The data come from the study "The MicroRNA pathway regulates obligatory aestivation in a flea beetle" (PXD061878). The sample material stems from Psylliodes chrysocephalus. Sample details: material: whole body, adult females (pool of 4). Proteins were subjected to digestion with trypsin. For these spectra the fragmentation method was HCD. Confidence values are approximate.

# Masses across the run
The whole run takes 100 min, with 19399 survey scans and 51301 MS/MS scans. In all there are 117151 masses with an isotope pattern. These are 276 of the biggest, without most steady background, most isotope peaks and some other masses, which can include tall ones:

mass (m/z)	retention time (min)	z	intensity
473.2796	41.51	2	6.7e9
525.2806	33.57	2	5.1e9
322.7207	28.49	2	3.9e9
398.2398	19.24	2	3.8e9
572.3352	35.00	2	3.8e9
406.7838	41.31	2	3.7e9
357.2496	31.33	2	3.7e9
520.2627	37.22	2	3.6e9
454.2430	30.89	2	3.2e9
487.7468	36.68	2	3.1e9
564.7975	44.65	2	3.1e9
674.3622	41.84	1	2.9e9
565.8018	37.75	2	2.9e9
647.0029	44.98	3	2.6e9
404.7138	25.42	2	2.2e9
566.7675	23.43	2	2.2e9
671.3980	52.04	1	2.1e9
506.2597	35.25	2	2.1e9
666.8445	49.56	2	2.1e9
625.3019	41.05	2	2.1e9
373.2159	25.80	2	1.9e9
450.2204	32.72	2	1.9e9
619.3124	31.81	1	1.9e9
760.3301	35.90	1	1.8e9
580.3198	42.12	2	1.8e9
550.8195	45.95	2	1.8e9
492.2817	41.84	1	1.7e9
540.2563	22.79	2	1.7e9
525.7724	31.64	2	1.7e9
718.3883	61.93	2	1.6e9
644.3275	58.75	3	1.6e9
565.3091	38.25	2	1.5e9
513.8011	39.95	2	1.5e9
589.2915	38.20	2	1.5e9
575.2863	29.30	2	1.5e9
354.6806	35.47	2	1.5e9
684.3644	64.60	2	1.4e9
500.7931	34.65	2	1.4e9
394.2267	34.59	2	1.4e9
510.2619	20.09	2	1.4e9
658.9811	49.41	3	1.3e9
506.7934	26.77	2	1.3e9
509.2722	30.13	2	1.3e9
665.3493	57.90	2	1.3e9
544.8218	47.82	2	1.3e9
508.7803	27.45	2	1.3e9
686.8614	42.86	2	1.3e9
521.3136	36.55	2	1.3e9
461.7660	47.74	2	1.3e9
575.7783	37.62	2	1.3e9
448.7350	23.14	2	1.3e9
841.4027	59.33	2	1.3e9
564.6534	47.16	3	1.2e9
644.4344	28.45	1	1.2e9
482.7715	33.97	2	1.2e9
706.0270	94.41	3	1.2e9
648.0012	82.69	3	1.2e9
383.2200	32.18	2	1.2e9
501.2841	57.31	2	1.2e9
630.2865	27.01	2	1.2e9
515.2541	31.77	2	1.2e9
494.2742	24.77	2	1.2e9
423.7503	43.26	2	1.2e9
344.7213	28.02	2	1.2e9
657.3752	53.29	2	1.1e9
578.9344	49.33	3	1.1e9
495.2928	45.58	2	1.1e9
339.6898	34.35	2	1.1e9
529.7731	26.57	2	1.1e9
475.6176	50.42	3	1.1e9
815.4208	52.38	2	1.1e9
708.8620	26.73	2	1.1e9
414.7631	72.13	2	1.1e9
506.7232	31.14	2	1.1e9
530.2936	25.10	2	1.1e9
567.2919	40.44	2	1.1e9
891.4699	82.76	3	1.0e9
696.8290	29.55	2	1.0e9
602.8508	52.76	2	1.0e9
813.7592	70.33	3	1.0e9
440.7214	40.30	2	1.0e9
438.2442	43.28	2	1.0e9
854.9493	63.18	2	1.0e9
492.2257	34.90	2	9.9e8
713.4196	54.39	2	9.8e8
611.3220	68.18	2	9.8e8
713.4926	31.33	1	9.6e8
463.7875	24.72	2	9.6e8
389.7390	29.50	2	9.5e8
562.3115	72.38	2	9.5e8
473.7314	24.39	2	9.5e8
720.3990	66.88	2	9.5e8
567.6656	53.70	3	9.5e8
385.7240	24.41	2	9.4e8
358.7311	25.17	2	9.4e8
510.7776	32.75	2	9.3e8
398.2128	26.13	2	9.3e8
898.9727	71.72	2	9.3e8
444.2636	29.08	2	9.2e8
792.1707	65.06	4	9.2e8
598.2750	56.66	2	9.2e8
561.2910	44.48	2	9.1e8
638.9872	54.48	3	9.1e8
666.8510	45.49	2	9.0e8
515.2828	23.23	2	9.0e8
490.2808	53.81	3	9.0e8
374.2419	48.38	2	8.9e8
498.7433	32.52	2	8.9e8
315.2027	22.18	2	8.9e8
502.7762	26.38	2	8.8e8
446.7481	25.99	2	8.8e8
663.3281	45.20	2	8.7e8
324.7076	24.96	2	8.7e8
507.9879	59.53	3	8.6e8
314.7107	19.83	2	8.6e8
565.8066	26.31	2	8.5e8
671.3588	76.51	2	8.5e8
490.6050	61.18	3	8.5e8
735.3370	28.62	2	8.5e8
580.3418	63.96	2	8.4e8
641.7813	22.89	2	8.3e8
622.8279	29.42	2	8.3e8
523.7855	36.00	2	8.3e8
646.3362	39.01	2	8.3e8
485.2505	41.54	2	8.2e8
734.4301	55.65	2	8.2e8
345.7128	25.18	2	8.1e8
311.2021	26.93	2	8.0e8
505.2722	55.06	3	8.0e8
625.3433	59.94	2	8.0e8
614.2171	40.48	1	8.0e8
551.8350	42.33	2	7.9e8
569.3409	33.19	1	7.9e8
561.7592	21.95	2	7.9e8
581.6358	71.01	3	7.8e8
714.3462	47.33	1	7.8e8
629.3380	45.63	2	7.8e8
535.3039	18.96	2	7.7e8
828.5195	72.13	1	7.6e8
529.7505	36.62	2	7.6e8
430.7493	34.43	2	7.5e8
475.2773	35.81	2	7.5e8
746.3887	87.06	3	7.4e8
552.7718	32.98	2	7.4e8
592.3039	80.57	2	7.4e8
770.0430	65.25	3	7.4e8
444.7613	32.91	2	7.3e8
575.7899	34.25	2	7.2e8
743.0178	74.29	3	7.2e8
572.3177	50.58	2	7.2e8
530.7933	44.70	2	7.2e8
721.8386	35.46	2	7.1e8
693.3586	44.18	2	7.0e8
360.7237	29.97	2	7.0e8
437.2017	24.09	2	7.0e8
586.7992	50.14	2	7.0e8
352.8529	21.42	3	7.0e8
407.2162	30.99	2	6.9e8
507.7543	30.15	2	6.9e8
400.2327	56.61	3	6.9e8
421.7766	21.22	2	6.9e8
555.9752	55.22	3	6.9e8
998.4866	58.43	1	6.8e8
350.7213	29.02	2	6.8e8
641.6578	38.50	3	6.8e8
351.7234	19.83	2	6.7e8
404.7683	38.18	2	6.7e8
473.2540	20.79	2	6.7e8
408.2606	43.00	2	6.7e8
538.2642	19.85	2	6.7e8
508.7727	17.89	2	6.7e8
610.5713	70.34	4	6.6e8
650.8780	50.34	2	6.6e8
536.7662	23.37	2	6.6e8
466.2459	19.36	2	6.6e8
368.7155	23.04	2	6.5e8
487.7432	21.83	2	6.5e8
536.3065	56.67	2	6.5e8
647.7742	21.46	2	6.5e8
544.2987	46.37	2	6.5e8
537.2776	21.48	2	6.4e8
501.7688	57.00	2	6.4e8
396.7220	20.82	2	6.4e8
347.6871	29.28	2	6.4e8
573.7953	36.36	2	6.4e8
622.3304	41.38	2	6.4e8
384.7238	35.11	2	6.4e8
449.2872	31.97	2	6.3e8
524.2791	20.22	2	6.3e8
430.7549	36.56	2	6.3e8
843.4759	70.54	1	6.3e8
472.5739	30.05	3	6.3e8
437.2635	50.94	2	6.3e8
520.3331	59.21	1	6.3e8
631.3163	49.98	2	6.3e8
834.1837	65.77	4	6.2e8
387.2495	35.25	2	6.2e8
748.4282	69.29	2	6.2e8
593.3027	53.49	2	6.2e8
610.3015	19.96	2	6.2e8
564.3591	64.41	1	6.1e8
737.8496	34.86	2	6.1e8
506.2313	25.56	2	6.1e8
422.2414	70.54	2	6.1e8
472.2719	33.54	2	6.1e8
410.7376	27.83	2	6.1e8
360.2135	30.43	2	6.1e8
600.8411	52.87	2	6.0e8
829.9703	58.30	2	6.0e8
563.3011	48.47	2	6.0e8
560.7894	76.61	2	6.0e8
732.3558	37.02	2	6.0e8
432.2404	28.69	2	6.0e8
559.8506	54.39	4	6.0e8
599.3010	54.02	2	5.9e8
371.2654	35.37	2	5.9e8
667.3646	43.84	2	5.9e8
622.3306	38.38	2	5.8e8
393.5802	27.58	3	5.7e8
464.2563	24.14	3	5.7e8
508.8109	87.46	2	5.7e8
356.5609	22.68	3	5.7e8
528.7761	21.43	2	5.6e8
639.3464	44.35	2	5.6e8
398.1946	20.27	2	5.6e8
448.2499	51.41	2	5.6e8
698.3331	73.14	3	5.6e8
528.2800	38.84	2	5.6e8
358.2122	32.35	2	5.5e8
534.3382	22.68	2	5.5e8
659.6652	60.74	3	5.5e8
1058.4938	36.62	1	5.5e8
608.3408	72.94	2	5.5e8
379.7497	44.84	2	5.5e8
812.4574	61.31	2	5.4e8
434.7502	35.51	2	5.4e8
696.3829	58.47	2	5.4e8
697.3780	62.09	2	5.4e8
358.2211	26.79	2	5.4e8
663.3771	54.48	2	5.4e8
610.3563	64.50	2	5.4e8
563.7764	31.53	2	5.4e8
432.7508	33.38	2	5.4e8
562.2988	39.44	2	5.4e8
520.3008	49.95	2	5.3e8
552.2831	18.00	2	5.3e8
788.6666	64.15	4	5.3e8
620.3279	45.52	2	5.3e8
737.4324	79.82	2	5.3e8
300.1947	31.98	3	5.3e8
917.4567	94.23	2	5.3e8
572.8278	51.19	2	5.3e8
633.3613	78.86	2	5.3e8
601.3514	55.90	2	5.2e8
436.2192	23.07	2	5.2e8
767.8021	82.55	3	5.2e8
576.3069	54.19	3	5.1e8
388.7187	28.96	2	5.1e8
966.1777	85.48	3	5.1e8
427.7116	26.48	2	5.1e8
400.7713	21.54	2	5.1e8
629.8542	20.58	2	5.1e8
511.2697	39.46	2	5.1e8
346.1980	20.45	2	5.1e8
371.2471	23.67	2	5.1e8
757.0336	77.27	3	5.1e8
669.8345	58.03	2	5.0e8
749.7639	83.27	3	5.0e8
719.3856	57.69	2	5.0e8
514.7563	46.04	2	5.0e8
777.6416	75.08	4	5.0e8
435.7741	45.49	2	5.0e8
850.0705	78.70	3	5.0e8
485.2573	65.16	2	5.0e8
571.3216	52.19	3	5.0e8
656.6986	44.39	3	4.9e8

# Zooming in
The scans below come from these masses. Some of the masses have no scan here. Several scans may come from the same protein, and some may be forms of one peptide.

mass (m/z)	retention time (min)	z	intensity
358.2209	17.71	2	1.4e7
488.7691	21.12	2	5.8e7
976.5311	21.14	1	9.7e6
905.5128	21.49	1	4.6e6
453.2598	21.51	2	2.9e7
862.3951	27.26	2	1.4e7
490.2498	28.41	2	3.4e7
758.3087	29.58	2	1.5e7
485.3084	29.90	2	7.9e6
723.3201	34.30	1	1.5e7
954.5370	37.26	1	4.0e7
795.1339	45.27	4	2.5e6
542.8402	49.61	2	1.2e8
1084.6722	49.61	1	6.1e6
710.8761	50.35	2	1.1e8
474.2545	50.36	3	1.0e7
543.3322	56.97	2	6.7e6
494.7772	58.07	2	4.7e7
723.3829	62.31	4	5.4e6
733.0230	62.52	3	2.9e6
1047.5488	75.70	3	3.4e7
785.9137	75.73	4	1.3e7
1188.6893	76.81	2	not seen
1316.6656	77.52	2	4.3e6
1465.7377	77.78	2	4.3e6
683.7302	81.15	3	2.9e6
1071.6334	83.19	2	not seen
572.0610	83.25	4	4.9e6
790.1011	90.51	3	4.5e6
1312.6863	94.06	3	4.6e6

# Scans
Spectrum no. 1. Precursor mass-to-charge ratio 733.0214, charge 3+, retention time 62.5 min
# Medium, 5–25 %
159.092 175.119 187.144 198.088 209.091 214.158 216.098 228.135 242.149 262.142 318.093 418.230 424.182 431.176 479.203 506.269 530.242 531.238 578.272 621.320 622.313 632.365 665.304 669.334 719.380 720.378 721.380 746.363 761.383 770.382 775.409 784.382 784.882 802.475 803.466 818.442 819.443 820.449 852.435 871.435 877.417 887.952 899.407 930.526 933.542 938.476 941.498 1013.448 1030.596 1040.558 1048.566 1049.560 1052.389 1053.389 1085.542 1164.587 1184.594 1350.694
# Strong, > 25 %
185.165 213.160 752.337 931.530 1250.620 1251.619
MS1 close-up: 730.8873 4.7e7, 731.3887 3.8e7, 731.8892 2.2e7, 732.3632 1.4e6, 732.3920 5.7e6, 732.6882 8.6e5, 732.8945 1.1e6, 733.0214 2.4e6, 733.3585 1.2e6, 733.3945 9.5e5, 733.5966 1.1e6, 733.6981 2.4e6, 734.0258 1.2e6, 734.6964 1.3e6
What it could be:
* [+57.0215]-ALAPHLDYFVNFSSVSC[+57.0215]GR | 0.65
Peaks accounted for:
mz,ion
175.119,y1
214.158,a2
242.149,b2
479.203,y4
578.272,y5
665.304,y6
752.337,y7
775.409,b7
899.407,y8
938.476,b8
1013.448,y9
1085.542,b9

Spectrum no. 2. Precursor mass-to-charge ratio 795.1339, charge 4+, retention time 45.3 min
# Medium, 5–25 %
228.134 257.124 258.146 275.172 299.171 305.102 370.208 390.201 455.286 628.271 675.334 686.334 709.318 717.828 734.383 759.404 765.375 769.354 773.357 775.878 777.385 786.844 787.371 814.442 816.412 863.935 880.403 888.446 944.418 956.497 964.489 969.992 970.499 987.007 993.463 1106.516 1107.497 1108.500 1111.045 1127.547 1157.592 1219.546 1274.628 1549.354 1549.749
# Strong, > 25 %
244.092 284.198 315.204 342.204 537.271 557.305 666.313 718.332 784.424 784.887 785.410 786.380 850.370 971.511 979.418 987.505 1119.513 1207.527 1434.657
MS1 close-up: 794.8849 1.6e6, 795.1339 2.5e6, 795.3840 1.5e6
What it could be:
* LVELSTGGGAAPTTETQQPTQDNNVEFDQK via the M+2 peak | 0.90
Peaks accounted for:
mz,ion
257.124,int. GGAA
258.146,y2-NH3
275.172,y2
342.204,b3
390.201,y3
455.286,b4
537.271,y4
666.313,y5
709.318,y12-NH3++
717.828,y12++
718.332,y12++ 13C
765.375,y6
773.357,y13-NH3++
814.442,b9
956.497,b11
993.463,y8
1108.500,y9
1219.546,y10-NH3
1434.657,y12

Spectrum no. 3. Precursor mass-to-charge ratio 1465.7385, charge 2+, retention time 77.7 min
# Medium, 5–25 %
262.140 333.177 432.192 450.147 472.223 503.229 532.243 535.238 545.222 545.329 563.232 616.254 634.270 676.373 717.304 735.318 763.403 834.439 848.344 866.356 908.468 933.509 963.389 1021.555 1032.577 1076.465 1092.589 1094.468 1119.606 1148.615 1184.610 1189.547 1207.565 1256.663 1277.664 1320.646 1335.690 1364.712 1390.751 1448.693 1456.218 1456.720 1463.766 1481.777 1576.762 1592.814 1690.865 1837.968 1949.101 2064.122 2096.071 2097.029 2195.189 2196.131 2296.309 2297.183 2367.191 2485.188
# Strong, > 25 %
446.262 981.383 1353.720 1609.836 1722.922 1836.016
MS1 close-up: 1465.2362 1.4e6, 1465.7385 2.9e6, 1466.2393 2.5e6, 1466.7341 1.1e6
What it could be:
* MASC[+57.0215]LATMDILLQQPHSVVASMVLADK via the M+1 peak | 0.99
Peaks accounted for:
mz,ion
262.140,y2
333.177,y3
432.192,int. ASC[+57.0215]L
446.262,y4
450.147,b4
535.238,a5
545.222,b5-H2O
545.329,y5
563.232,b5
616.254,b6-H2O
634.270,b6
676.373,y6
717.304,b7-H2O
735.318,b7
763.403,y7
834.439,y8
848.344,b8-H2O
866.356,b8
933.509,y9
981.383,b9
1032.577,y10
1076.465,b10-H2O
1094.468,b10
1119.606,y11
1148.615,y21++
1189.547,b11-H2O
1207.565,b11
1256.663,y12
1320.646,b12
1353.720,y13
1448.693,b13
1456.218,p-H2O++
1456.720,p-NH3++
1463.766,y14-H2O
1481.777,y14
1576.762,b14
1592.814,y15-NH3
1609.836,y15
1722.922,y16
1836.016,y17
1949.101,y18
2064.122,y19

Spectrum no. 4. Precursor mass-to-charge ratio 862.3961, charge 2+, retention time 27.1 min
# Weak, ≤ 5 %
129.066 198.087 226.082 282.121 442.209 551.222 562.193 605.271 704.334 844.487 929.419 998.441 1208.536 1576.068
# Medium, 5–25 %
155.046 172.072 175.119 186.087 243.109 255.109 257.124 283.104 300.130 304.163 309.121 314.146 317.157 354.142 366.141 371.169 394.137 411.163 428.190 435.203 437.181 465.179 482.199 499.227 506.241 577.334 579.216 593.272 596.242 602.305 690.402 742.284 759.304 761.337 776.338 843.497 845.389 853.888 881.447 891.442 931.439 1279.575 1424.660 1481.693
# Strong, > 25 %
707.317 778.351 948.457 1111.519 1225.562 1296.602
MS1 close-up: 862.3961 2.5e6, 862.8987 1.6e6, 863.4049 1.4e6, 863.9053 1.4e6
What it could be:
* GNAGQANYGLANSAMER | 0.99
Peaks accounted for:
mz,ion
129.066,int. AG
155.046,b2-NH3
172.072,b2
175.119,y1
186.087,int. NA
226.082,b3-NH3
243.109,b3
257.124,int. AGQ
282.121,b4-H2O
283.104,b4-NH3
300.130,b4
304.163,y2
314.146,int. QAN
371.169,int. NAGQ
411.163,b5-NH3
428.190,b5
435.203,y3
482.199,b6-NH3
499.227,b6
506.241,y4
593.272,y5
596.242,b7-NH3
707.317,y6
759.304,b8-NH3
776.338,b8
778.351,y7
853.888,p-NH3++
891.442,y8
929.419,b10-NH3
931.439,y9-NH3
948.457,y9
1111.519,y10
1208.536,y11-NH3
1225.562,y11
1279.575,y12-NH3
1296.602,y12
1424.660,y13
1481.693,y14

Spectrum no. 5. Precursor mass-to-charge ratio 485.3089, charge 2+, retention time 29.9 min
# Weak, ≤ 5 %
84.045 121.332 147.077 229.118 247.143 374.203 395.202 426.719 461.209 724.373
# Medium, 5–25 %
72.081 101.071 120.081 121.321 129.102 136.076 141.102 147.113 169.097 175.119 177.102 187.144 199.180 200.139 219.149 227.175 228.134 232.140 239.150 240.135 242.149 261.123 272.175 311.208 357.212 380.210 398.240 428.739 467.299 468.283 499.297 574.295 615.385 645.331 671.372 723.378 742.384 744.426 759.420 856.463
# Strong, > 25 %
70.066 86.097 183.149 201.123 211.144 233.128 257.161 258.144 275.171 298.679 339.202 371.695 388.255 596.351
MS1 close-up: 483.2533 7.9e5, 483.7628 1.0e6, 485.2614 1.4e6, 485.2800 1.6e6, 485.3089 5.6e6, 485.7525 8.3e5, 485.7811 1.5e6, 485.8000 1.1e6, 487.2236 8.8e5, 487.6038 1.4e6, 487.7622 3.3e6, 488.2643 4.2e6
What it could be:
* AGLIVQQIK | 0.20
* AGLIVQIQK | 0.15
Peaks accounted for (best match):
mz,ion
72.081,Imm-V
84.045,Imm-Q-NH3
86.097,Imm-L/I
101.071,a2
129.102,y1-H2O
147.113,y1
242.149,b3
388.255,y3
499.297,y4-NH3
615.385,y5

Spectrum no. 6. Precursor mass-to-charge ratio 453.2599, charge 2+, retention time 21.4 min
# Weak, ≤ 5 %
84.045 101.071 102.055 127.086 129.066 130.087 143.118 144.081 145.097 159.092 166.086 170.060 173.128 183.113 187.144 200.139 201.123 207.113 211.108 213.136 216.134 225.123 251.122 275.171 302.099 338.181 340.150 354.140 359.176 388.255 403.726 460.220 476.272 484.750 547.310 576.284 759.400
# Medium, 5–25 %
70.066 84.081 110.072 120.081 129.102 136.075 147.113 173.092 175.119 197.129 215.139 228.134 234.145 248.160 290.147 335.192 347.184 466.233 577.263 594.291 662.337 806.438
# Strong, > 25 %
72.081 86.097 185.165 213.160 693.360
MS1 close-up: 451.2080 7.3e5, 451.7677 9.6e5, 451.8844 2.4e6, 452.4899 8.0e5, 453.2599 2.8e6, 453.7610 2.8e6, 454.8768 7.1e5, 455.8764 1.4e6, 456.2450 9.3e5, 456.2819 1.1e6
What it could be:
* VLVQMTSK | 0.99
Peaks accounted for:
mz,ion
72.081,Imm-V
84.045,Imm-Q-NH3
84.081,Imm-K-NH3
86.097,Imm-L/I
101.071,Imm-Q
129.102,y1-H2O
130.087,y1-NH3
147.113,y1
185.165,a2
200.139,int. VQ-CO
213.160,b2
216.134,y2-H2O
228.134,int. VQ
234.145,y2
335.192,y3
338.181,y6-H2O++
347.184,y6++
359.176,int. VQM
403.726,y7++
460.220,int. VQMT
466.233,y4
576.284,y5-H2O
577.263,y5-NH3
594.291,y5
693.360,y6
759.400,b7
806.438,y7

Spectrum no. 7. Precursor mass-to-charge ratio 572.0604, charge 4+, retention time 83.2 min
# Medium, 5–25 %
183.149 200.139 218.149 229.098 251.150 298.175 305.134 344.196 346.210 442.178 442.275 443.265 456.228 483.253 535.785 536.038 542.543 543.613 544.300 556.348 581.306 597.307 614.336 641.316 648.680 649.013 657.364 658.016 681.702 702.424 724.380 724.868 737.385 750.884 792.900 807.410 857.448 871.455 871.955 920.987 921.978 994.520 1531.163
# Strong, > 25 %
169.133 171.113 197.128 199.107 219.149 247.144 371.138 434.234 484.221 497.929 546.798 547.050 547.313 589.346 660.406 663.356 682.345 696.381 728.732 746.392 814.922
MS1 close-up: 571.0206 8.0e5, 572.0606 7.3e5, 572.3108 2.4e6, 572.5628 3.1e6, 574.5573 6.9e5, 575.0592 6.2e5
What it could be:
* TPVFVLHPIEGVVNALETLAK, carrying a calcium ion in place of two protons (+37.947 Da) at an undetermined site | 0.40
Peaks accounted for:
mz,ion
171.113,a2
199.107,b2
200.139,y2-H2O
218.149,y2
298.175,b3
344.196,int. PVF
346.210,int. VFV
443.265,int. PVFV
543.613,y15+++
544.300,y5-NH3
546.798,y20++++
547.050,y20++++ 13C
556.348,int. PVFVL
581.306,y16+++
614.336,y17+++
641.316,y12++
663.356,y18+++
696.381,y19+++
728.732,y20+++
737.385,y14-H2O++
746.392,y14++
814.922,y15++
871.455,y16++
871.955,y16++ 13C
920.987,y17++
994.520,y18++

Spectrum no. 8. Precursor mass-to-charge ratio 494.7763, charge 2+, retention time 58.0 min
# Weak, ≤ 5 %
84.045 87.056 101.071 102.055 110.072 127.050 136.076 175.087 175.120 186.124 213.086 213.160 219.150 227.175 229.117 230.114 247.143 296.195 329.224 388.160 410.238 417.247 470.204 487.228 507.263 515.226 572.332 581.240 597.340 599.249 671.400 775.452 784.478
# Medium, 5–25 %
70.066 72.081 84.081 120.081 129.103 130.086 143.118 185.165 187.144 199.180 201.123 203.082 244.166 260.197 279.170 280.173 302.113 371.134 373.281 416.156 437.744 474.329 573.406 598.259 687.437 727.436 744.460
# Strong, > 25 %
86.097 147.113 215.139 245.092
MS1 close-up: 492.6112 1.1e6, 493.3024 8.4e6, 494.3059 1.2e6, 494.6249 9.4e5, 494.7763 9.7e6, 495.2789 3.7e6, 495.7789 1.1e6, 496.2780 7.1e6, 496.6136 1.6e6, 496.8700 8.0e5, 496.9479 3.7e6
What it could be:
* FN[-17.0265]GNVTLIK | 0.75
Peaks accounted for:
mz,ion
72.081,Imm-V
84.081,Imm-K-NH3
86.097,Imm-L/I
87.056,Imm-N
120.081,Imm-F
129.103,y1-H2O
130.086,y1-NH3
147.113,y1
187.144,int. TL-CO
199.180,int. LI-CO
201.123,int. VT
215.139,int. TL
227.175,int. LI
245.092,b2
260.197,y2
302.113,b3
373.281,y3
388.160,a4
416.156,b4
474.329,y4
487.228,a5
515.226,b5
598.259,b6-H2O
599.249,b6-NH3
687.437,y6
727.436,y7-NH3
744.460,y7

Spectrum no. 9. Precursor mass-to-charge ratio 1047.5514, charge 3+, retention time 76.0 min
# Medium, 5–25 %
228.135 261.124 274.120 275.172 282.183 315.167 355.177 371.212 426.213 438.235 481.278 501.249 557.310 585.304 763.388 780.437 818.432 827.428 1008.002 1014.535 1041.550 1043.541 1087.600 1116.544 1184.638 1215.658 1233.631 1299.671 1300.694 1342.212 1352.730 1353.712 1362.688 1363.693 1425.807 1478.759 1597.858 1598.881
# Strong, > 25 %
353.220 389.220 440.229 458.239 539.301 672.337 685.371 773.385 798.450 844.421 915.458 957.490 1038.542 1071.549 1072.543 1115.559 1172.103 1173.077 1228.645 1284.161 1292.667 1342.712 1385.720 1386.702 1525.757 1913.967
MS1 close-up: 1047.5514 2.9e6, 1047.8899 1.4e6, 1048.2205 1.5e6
What it could be:
* LAWSVQILSGATPYKPEDIGVAATSFYQK | 0.99
Peaks accounted for:
mz,ion
228.135,int. VQ
261.124,int. PY
274.120,int. WS
275.172,y2
315.167,int. SVQ
371.212,b3
389.220,int. PYK
438.235,y3
440.229,b4-H2O
458.239,b4
501.249,int. WSVQ
539.301,b5-H2O
557.310,b5
585.304,y4
672.337,y5
685.371,b6
763.388,y14++
773.385,y6
780.437,b7-H2O
798.450,b7
818.432,y15-H2O++
827.428,y15++
844.421,y7
915.458,y8
957.490,y17++
1008.002,y18++
1014.535,y9
1041.550,p-H2O+++
1043.541,y19++
1071.549,y10
1115.559,y21++
1172.103,y22++
1184.638,y11
1228.645,y23++
1284.161,y24-NH3++
1292.667,y24++
1299.671,y12
1342.212,y25++
1342.712,y25++ 13C
1385.720,y26++
1478.759,y27++
1525.757,y14
1597.858,b15-H2O
1598.881,b15-NH3
1913.967,y17

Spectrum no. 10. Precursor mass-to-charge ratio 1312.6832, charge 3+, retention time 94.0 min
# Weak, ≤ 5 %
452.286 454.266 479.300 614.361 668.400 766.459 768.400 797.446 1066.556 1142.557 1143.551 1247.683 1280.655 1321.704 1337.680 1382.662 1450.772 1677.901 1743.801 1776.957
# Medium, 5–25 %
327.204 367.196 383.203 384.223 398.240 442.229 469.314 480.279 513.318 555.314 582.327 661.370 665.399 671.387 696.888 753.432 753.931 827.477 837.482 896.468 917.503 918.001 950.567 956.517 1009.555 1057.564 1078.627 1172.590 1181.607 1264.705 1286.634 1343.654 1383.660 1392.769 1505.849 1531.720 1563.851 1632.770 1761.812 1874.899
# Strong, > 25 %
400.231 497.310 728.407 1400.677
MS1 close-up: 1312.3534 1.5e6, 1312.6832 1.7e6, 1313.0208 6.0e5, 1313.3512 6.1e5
What it could be:
* QVVGLPATAIQWGAIGDVGLILETMGGNDTEVGGTLPQR via the M+2 peak | 0.99
Peaks accounted for:
mz,ion
327.204,b3
367.196,b4-NH3
383.203,y3-NH3
384.223,b4
400.231,y3
454.266,int. PATAI
469.314,a5
479.300,b5-H2O
480.279,b5-NH3
497.310,b5
513.318,y4
582.327,int. PATAIQ
614.361,y5
665.399,b7
671.387,y6
728.407,y7
827.477,y8
837.482,b9
950.567,b10
956.517,y9
1057.564,y10
1078.627,b11
1172.590,y11
1247.683,b12-NH3
1264.705,b12
1286.634,y12
1343.654,y13
1382.662,y14-H2O
1383.660,y14-NH3
1392.769,b14
1400.677,y14
1505.849,b15
1531.720,y15
1632.770,y16
1677.901,b17
1743.801,y17-H2O
1761.812,y17
1776.957,b18
1874.899,y18

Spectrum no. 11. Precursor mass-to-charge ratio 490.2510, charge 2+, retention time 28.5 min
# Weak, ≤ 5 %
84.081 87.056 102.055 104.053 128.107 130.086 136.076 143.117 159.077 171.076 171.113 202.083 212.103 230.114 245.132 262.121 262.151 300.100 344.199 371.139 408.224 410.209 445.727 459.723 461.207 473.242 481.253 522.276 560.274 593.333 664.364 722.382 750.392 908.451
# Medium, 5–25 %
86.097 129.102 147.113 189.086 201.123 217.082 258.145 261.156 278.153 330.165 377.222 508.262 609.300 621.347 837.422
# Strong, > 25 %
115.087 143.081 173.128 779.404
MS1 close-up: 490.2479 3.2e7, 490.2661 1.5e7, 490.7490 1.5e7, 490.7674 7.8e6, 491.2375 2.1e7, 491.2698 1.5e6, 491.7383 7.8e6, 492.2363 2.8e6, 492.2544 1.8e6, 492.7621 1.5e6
What it could be:
* AASELMVMK | 0.99
Peaks accounted for:
mz,ion
84.081,Imm-K-NH3
86.097,Imm-L/I
102.055,Imm-E
104.053,Imm-M
115.087,a2
129.102,y1-H2O
130.086,y1-NH3
143.081,b2
147.113,y1
212.103,b3-H2O
230.114,b3
278.153,y2
330.165,int. SEL
344.199,int. LMV
377.222,y3
410.209,y7-H2O++
445.727,y8-H2O++
461.207,int. SELM
473.242,int. ELMV
508.262,y4
621.347,y5
750.392,y6
837.422,y7
908.451,y8

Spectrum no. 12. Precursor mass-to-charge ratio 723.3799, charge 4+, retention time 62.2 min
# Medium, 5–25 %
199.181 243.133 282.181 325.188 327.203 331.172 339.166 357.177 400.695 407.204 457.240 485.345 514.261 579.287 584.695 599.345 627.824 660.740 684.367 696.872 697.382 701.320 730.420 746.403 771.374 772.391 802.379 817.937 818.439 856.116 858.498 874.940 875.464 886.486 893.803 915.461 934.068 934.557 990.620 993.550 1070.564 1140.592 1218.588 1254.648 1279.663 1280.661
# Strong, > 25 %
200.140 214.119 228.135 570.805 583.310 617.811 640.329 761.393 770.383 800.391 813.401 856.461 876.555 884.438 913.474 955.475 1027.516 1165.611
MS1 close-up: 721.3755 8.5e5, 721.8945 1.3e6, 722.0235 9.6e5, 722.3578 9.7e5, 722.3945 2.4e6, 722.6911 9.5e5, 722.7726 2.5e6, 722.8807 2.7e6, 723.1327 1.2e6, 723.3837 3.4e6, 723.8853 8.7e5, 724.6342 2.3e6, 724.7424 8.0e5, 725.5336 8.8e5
What it could be:
* SSRPSEGVLNLNIELNPLAAPHFEAGR via the M+2 peak | 0.99
Peaks accounted for:
mz,ion
200.140,int. LN-CO
228.135,int. LN
243.133,int. IE
282.181,int. PLA
325.188,int. LNP
327.203,int. VLN
331.172,b3
339.166,int. NIE-H2O
357.177,int. NIE
400.695,b8++
407.204,y7++
457.240,b9++
514.261,b10++
570.805,b11++
579.287,y5
583.310,y11++
627.824,b12++
640.329,y12++
684.367,b13++
696.872,y13++
701.320,b7
761.393,y14++
772.391,a8
800.391,b8
813.401,y7
817.937,y15++
818.439,y15++ 13C
884.438,y8
913.474,b9
955.475,y9
1027.516,b10
1140.592,b11
1165.611,y11
1254.648,b12
1279.663,y12
1280.661,y12 13C

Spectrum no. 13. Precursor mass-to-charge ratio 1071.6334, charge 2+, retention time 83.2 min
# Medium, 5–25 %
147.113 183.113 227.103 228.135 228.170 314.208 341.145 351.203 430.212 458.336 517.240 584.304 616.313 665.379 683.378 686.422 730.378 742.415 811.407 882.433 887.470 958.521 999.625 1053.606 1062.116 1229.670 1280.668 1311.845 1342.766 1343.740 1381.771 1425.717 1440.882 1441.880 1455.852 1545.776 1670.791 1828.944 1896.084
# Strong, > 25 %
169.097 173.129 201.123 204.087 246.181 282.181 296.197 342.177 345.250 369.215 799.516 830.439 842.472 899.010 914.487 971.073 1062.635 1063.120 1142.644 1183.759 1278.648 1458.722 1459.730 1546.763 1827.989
What it could be:
* SILGGSSVEKIASILNNLVKV via the M+1 peak | 0.99
Peaks accounted for:
mz,ion
173.129,a2
183.113,b2-H2O
201.123,b2
228.135,int. LN
228.170,y2-H2O
246.181,y2
296.197,b3-H2O
314.208,b3
342.177,int. LNN
345.250,y3
458.336,y4
584.304,b7-H2O
683.378,b8-H2O
686.422,y6
799.516,y7
830.439,b9
842.472,b17++
899.010,b18++
958.521,b10
971.073,y19++
999.625,y9
1053.606,b11-H2O
1062.116,p-H2O++
1062.635,p-NH3++
1142.644,b12
1183.759,y11
1229.670,b13
1311.845,y12
1342.766,b14
1440.882,y13
1441.880,y13 13C
1455.852,b15
1896.084,b19

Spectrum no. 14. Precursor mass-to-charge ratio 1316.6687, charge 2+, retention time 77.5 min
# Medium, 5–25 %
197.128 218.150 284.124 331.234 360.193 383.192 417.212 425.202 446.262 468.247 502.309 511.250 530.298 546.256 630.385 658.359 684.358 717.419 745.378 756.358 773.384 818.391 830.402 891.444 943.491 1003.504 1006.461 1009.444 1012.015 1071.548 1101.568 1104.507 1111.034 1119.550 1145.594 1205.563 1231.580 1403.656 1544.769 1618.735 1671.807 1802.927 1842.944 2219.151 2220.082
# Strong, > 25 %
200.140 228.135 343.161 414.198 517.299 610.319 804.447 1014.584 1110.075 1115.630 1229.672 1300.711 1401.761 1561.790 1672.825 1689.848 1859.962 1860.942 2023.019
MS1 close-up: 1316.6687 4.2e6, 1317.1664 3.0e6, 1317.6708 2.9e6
What it could be:
* NIDAPVYGLQC[+57.0215]TANTPLSSIADLAK | 0.99
Peaks accounted for:
mz,ion
197.128,int. PV
200.140,a2
218.150,y2
228.135,b2
284.124,int. DAP
331.234,y3
343.161,b3
360.193,int. PVY
383.192,int. DAPV
414.198,b4
417.212,int. PVYG
446.262,y4
511.250,b5
517.299,y5
530.298,int. PVYGL
610.319,b6
630.385,y6
658.359,int. PVYGLQ
717.419,y7
756.358,b7-NH3
773.384,b7
804.447,y8
830.402,b8
943.491,b9
1003.504,y19-NH3++
1012.015,y19++
1014.584,y10
1071.548,b10
1101.568,y21-NH3++
1110.075,y21++
1115.630,y11
1145.594,y22++
1229.672,y12
1231.580,b11
1300.711,y13
1401.761,y14
1403.656,b13
1544.769,y15-NH3
1561.790,y15
1672.825,y16-NH3
1689.848,y16
1802.927,y17
1842.944,y18-NH3
1859.962,y18
2023.019,y19
2219.151,y21

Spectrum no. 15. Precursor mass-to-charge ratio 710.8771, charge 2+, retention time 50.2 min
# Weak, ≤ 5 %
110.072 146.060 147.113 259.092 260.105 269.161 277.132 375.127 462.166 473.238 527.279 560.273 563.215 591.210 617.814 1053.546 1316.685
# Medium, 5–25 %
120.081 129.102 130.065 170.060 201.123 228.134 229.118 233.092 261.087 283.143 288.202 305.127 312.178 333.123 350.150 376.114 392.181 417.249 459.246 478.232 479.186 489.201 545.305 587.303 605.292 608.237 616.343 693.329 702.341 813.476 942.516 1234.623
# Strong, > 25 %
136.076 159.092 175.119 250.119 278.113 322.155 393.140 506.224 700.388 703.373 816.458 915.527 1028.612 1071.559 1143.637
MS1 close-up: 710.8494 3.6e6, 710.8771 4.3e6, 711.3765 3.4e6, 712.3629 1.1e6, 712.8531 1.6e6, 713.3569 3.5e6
What it could be:
* NYDLVLSAQEIR | 0.99
Peaks accounted for:
mz,ion
136.076,Imm-Y
175.119,y1
201.123,int. LS
229.118,int. DL
250.119,a2
260.105,b2-H2O
261.087,b2-NH3
278.113,b2
288.202,y2
375.127,b3-H2O
376.114,b3-NH3
392.181,int. YDL
393.140,b3
417.249,y3
478.232,a4
489.201,b4-NH3
506.224,b4
545.305,y4
605.292,b5
616.343,y5
703.373,y6
816.458,y7
915.527,y8
1028.612,y9
1143.637,y10

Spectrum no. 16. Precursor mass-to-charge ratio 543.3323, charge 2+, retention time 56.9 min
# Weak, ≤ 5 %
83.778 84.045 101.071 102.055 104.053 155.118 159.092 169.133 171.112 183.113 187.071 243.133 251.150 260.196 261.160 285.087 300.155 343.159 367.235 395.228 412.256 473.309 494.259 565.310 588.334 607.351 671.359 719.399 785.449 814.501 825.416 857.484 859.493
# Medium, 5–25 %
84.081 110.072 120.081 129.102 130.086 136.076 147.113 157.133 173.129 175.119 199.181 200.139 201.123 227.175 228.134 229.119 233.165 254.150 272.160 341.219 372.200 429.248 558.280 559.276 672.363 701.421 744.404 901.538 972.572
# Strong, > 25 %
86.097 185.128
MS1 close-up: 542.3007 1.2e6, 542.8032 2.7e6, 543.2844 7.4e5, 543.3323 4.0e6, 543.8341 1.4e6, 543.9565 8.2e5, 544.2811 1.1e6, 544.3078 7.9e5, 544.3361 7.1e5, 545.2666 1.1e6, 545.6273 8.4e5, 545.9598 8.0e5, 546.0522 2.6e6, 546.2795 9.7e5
What it could be:
* IASILN[+0.9840]NLVK | 0.95
Peaks accounted for:
mz,ion
84.081,Imm-K-NH3
86.097,Imm-L/I
129.102,y1-H2O
130.086,y1-NH3
147.113,y1
157.133,a2
173.129,int. SI-CO
183.113,int. SI-H2O
185.128,b2
199.181,int. IL-CO
200.139,int. NL-CO
201.123,int. SI
227.175,int. IL
228.134,int. NL
229.119,int. LN[+0.9840]
254.150,b3-H2O
272.160,b3
343.159,int. LN[+0.9840]N
367.235,b4-H2O
473.309,y4
588.334,y5
701.421,y6
814.501,y7
901.538,y8
972.572,y9

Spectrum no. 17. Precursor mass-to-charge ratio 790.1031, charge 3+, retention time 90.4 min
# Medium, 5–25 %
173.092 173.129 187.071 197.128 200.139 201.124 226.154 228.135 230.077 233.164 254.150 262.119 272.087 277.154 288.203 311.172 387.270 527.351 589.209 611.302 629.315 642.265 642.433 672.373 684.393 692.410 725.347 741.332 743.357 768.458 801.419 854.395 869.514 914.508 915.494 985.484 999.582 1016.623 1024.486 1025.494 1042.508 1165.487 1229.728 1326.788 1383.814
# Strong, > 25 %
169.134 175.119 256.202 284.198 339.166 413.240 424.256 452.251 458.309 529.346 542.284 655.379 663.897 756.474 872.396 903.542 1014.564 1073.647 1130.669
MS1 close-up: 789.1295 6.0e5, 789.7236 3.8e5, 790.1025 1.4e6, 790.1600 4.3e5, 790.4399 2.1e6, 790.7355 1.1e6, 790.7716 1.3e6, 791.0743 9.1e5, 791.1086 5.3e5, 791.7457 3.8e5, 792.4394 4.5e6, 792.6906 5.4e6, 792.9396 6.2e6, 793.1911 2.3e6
What it could be:
* [+57.0215]-LIEESNELGPVGGIFNLAAVLR | 0.55
Peaks accounted for:
mz,ion
169.134,int. PV-CO
175.119,y1
197.128,int. PV
200.139,int. NL-CO
228.135,int. NL
254.150,int. GPV
256.202,a2
262.119,int. FN
284.198,b2
288.203,y2
311.172,int. GPVG
387.270,y3
413.240,b3
424.256,int. PVGGI
458.309,y4
529.346,y5
542.284,b4
611.302,b5-H2O
629.315,b5
642.433,y6
655.379,y13-NH3++
663.897,y13++
692.410,y14++
725.347,b6-H2O
743.357,b6
756.474,y7
854.395,b7-H2O
872.396,b7
903.542,y8
985.484,b8
1016.623,y9
1024.486,b9-H2O
1042.508,b9
1073.647,y10
1130.669,y11
1229.728,y12
1326.788,y13
1383.814,y14

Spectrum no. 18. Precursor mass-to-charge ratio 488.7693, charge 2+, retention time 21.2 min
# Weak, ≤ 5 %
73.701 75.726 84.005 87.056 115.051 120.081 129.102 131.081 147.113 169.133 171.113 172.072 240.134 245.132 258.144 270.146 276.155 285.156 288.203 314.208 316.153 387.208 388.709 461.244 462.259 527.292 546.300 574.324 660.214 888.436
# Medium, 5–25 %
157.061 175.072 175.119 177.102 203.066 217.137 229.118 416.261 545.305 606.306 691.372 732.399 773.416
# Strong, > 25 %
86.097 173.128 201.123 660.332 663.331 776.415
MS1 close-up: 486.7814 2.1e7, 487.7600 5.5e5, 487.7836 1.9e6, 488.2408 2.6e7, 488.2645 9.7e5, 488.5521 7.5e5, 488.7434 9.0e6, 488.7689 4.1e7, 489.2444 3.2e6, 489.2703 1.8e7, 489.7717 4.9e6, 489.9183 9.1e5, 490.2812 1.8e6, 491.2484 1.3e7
What it could be:
* SILGGSSVEK | 0.99
Peaks accounted for:
mz,ion
86.097,Imm-L/I
87.056,int. GG-CO
115.051,int. GG
129.102,y1-H2O
147.113,y1
157.061,int. SS-H2O
171.113,int. LG
173.128,a2
175.072,int. SS
201.123,b2
229.118,int. VE
258.144,y2-H2O
276.155,y2
314.208,b3
388.709,y8++
462.259,y4
606.306,y6
663.331,y7
776.415,y8
Probable co-eluting peptide: SDLDEQLR [z=2] - y1 175.119, b2 203.066, y2 288.203, b3 316.153, y3 416.261, y4 545.305, y5 660.332, y6 773.416, y7 888.436

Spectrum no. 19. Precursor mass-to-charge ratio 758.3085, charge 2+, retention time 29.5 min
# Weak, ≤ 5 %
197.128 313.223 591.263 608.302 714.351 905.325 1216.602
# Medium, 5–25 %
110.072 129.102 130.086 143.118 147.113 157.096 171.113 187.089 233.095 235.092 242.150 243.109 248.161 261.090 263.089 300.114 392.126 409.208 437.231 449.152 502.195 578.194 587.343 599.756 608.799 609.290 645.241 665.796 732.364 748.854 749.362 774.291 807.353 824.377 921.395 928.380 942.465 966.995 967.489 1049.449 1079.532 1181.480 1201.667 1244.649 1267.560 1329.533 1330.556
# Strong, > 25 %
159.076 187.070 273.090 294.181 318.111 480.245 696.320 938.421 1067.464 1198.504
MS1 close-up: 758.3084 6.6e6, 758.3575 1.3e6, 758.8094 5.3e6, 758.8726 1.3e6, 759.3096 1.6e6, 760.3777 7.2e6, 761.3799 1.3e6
What it could be:
* DAMMENQSEADFK | 0.99
Peaks accounted for:
mz,ion
129.102,y1-H2O
130.086,y1-NH3
147.113,y1
159.076,a2
187.070,b2
233.095,int. ME-CO
235.092,int. MM-CO
243.109,int. NQ
261.090,int. ME
263.089,int. MM
294.181,y2
318.111,b3
409.208,y3
449.152,b4
480.245,y4
578.194,b5
599.756,y10++
609.290,y5
696.320,y6
807.353,y7-NH3
824.377,y7
921.395,y8-NH3
938.421,y8
1049.449,y9-H2O
1067.464,y9
1181.480,y10-NH3
1198.504,y10
1329.533,y11

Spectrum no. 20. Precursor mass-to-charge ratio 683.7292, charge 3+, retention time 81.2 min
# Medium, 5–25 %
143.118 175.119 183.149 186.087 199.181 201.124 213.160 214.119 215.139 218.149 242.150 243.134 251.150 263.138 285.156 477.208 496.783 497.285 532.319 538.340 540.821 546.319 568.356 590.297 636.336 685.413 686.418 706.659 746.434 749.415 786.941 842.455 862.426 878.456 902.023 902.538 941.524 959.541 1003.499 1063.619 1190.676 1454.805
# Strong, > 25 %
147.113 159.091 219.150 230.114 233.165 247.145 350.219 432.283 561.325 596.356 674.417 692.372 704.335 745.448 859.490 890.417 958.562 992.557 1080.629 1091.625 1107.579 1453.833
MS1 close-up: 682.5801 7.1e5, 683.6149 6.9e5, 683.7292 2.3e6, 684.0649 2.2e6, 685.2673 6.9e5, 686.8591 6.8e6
What it could be:
* VFVLHPIEGVVNALETLAK | 0.99
Peaks accounted for:
mz,ion
147.113,y1
186.087,int. NA
201.124,y2-NH3
213.160,int. VL
214.119,int. VN
215.139,int. TL
218.149,y2
219.150,a2
243.134,int. IE
247.145,b2
251.150,int. LH
285.156,int. VNA
350.219,int. VLH
432.283,y4
496.783,b9++
497.285,int. FVLH
546.319,b10++
561.325,y5
596.356,b5
745.448,y7
786.941,y15-H2O++
842.455,y8-NH3
859.490,y8
902.023,y17++
941.524,y9-NH3
958.562,y9
992.557,b9
1091.625,b10
1453.833,y14

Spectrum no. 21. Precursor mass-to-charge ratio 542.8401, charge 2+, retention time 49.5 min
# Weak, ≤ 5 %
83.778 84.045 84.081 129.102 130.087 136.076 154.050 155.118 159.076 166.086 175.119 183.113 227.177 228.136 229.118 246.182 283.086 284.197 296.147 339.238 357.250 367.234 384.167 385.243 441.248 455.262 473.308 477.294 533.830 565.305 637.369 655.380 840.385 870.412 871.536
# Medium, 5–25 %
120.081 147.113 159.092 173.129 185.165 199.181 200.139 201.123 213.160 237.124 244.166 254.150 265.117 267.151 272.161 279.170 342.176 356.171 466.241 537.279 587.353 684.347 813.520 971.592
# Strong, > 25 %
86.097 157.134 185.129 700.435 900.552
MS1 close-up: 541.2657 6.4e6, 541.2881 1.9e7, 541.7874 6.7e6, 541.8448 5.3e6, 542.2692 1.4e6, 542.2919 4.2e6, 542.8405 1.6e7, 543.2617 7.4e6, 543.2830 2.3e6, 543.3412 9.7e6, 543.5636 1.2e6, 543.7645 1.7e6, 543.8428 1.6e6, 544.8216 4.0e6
Compared with scan 16, the neutral mass is about 0.98 Da lighter. Recurring here: scan 16's b2, b3, y1 and y4. Shifted by that mass: scan 16's y5 to 587.353, y6 to 700.435, y7 to 813.520, y8 to 900.552, y9 to 971.592.
What it could be:
* IASILNNLVK | 0.99
Peaks accounted for:
mz,ion
84.081,Imm-K-NH3
86.097,Imm-L/I
129.102,y1-H2O
130.087,y1-NH3
147.113,y1
157.134,a2
159.076,int. AS
173.129,int. SI-CO
183.113,int. SI-H2O
185.129,b2
185.165,int. LV-CO
199.181,int. IL-CO
200.139,int. LN-CO
201.123,int. SI
213.160,int. LV
227.177,int. IL
228.136,int. LN
244.166,a3
246.182,y2
254.150,b3-H2O
272.161,b3
342.176,int. LNN
357.250,a4
367.234,b4-H2O
385.243,b4
441.248,int. NNLV
455.262,int. ILNN
473.308,y4
477.294,y9-H2O++
533.830,p-H2O++
587.353,y5
700.435,y6
813.520,y7
900.552,y8
971.592,y9

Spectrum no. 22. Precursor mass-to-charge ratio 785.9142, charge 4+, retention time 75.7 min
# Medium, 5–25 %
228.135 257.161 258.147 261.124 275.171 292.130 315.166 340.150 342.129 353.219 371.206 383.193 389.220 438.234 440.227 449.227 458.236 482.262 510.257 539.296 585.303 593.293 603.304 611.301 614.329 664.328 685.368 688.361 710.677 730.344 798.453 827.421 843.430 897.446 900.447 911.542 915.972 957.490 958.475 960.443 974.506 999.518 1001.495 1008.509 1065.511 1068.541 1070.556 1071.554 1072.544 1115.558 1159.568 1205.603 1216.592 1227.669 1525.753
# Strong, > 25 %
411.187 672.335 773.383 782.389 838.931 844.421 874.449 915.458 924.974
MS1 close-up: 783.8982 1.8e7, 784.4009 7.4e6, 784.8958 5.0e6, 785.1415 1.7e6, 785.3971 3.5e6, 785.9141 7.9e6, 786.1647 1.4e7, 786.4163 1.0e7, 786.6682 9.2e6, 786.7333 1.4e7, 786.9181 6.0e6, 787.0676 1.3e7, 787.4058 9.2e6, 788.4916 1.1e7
The same neutral mass as scan 9, at another charge and at about the same time. Shared peaks include that scan's y6, y7, y8, y10, y14, y15++, y17++ and y21++.
What it could be:
* LAWSVQILSGATPYKPEDIGVAATSFYQK | 0.99
Peaks accounted for:
mz,ion
228.135,int. VQ
257.161,y2-H2O
258.147,y2-NH3
261.124,int. PY
275.171,y2
292.130,int. YQ
315.166,int. SVQ
342.129,int. PED
371.206,b3
389.220,int. PYK
438.234,y3
440.227,b4-H2O
449.227,y8-H2O++
458.236,b4
539.296,b5-H2O
585.303,y4
611.301,int. PEDIGV
672.335,y5
685.368,b6
730.344,int. PYKPED
773.383,y6
798.453,b7
827.421,y15++
844.421,y7
897.446,y8-H2O
900.447,y16-NH3++
911.542,b8
915.458,y8
957.490,y17++
1071.554,y10
1115.558,y21++
1227.669,b12
1525.753,y14

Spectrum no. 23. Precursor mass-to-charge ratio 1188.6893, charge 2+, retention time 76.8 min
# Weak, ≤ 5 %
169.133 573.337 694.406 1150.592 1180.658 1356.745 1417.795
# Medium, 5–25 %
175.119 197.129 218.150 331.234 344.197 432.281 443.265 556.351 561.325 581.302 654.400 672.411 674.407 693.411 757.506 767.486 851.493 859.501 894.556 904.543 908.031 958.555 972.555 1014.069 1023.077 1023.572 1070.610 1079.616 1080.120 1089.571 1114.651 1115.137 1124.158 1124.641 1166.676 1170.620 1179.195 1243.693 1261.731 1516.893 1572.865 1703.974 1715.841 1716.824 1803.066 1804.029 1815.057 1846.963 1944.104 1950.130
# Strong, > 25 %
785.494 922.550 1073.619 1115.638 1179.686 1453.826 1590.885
What it could be:
* KTPVFVLHPIEGVVNALETLAK via the M+1 peak | 0.99
Peaks accounted for:
mz,ion
169.133,int. PV-CO
197.129,int. PV
218.150,y2
331.234,y3
344.197,int. PVF
432.281,y4
443.265,int. PVFV
556.351,int. PVFVL
561.325,y5
573.337,b5
654.400,b6-H2O
672.411,b6
674.407,y6
693.411,int. PVFVLH
767.486,b7-H2O
785.494,b7
851.493,b16++
859.501,y8
894.556,a8
904.543,b8-H2O
908.031,b17++
922.550,b8
958.555,y9
972.555,b18++
1014.069,b19-H2O++
1023.077,b19++
1023.572,b19++ 13C
1070.610,b20-H2O++
1073.619,y20++
1079.616,b20++
1080.120,b20++ 13C
1114.651,y11
1115.137,b21++
1115.638,y21-NH3++
1124.158,y21++
1179.195,p-H2O++
1179.686,p-NH3++
1243.693,y12
1261.731,b11
1453.826,y14
1516.893,b14
1572.865,y15-H2O
1590.885,y15
1703.974,y16
1815.057,b17
1944.104,b18
1950.130,y18

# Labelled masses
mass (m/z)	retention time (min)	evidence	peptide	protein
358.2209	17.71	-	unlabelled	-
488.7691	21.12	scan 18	SILGGSSVEK	Fatty acid synthase (A0A9P0DBQ1)
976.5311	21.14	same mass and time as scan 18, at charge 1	SILGGSSVEK	Fatty acid synthase (A0A9P0DBQ1)
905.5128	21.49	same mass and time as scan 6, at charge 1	VLVQMTSK	Fatty acid synthase (A0A9P0DBQ1)
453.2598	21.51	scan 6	VLVQMTSK	Fatty acid synthase (A0A9P0DBQ1)
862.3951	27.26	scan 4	GNAGQANYGLANSAMER	Fatty acid synthase (A0A9P0DBQ1)
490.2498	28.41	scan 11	AASELMVMK	Fatty acid synthase (A0A9P0DBQ1)
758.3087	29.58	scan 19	DAMMENQSEADFK	Fatty acid synthase (A0A9P0DBQ1)
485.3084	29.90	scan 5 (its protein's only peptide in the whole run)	AGLIVQQIK (only a guess)	Exosome complex component RRP45 (A0A9P0CWQ5), if the peptide is right (rests on one peptide)
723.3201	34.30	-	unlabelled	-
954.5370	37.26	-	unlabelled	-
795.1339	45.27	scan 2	LVELSTGGGAAPTTETQQPTQDNNVEFDQK via the M+2 peak	Fatty acid synthase (A0A9P0DBQ1)
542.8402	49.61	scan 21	IASILNNLVK	Fatty acid synthase (A0A9P0DBQ1)
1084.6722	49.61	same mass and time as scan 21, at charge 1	IASILNNLVK	Fatty acid synthase (A0A9P0DBQ1)
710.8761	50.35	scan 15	NYDLVLSAQEIR	Fatty acid synthase (A0A9P0DBQ1)
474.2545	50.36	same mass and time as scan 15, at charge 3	NYDLVLSAQEIR	Fatty acid synthase (A0A9P0DBQ1)
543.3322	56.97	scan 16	IASILN[+0.9840]NLVK	Fatty acid synthase (A0A9P0DBQ1)
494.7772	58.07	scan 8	FN[-17.0265]GNVTLIK (uncertain)	Fatty acid synthase (A0A9P0DBQ1), if the peptide is right
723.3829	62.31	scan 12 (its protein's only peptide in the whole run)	SSRPSEGVLNLNIELNPLAAPHFEAGR via the M+2 peak	Exosome complex component RRP45 (A0A9P0CWQ5) (rests on one peptide)
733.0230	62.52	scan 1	[+57.0215]-ALAPHLDYFVNFSSVSC[+57.0215]GR (uncertain)	Fatty acid synthase (A0A9P0DBQ1), if the peptide is right
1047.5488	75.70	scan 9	LAWSVQILSGATPYKPEDIGVAATSFYQK	Fatty acid synthase (A0A9P0DBQ1)
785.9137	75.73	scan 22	LAWSVQILSGATPYKPEDIGVAATSFYQK	Fatty acid synthase (A0A9P0DBQ1)
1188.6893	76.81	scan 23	KTPVFVLHPIEGVVNALETLAK via the M+1 peak	Fatty acid synthase (A0A9P0DBQ1)
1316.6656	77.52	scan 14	NIDAPVYGLQC[+57.0215]TANTPLSSIADLAK	Fatty acid synthase (A0A9P0DBQ1)
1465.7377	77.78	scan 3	MASC[+57.0215]LATMDILLQQPHSVVASMVLADK via the M+1 peak	Fatty acid synthase (A0A9P0DBQ1)
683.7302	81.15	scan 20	VFVLHPIEGVVNALETLAK	Fatty acid synthase (A0A9P0DBQ1)
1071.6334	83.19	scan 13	SILGGSSVEKIASILNNLVKV via the M+1 peak	Fatty acid synthase (A0A9P0DBQ1)
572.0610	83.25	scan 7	TPVFVLHPIEGVVNALETLAK with a calcium ion in place of two protons (+37.947 Da) (unlocalised) (only a guess)	Fatty acid synthase (A0A9P0DBQ1), if the peptide is right
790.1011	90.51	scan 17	[+57.0215]-LIEESNELGPVGGIFNLAAVLR (uncertain)	Fatty acid synthase (A0A9P0DBQ1), if the peptide is right
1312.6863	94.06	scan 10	QVVGLPATAIQWGAIGDVGLILETMGGNDTEVGGTLPQR via the M+2 peak	Fatty acid synthase (A0A9P0DBQ1)

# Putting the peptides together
- Scans 2, 3, 4, 6, 9, 10, 11, 13, 14, 15, 16, 18, 19, 20, 21, 22 and 23: 15 peptides of Fatty acid synthase (PSYICH_LOCUS15116, A0A9P0DBQ1). These scans cover residues 1867-1879, 1917-1933, 1939-2004, 2058-2069, 2076-2105, 2113-2120, 2126-2172, 2264-2272, 2278-2306 and 2360-2380 of its 2380 residues. Scans 1, 7, 8 and 17 may belong here too.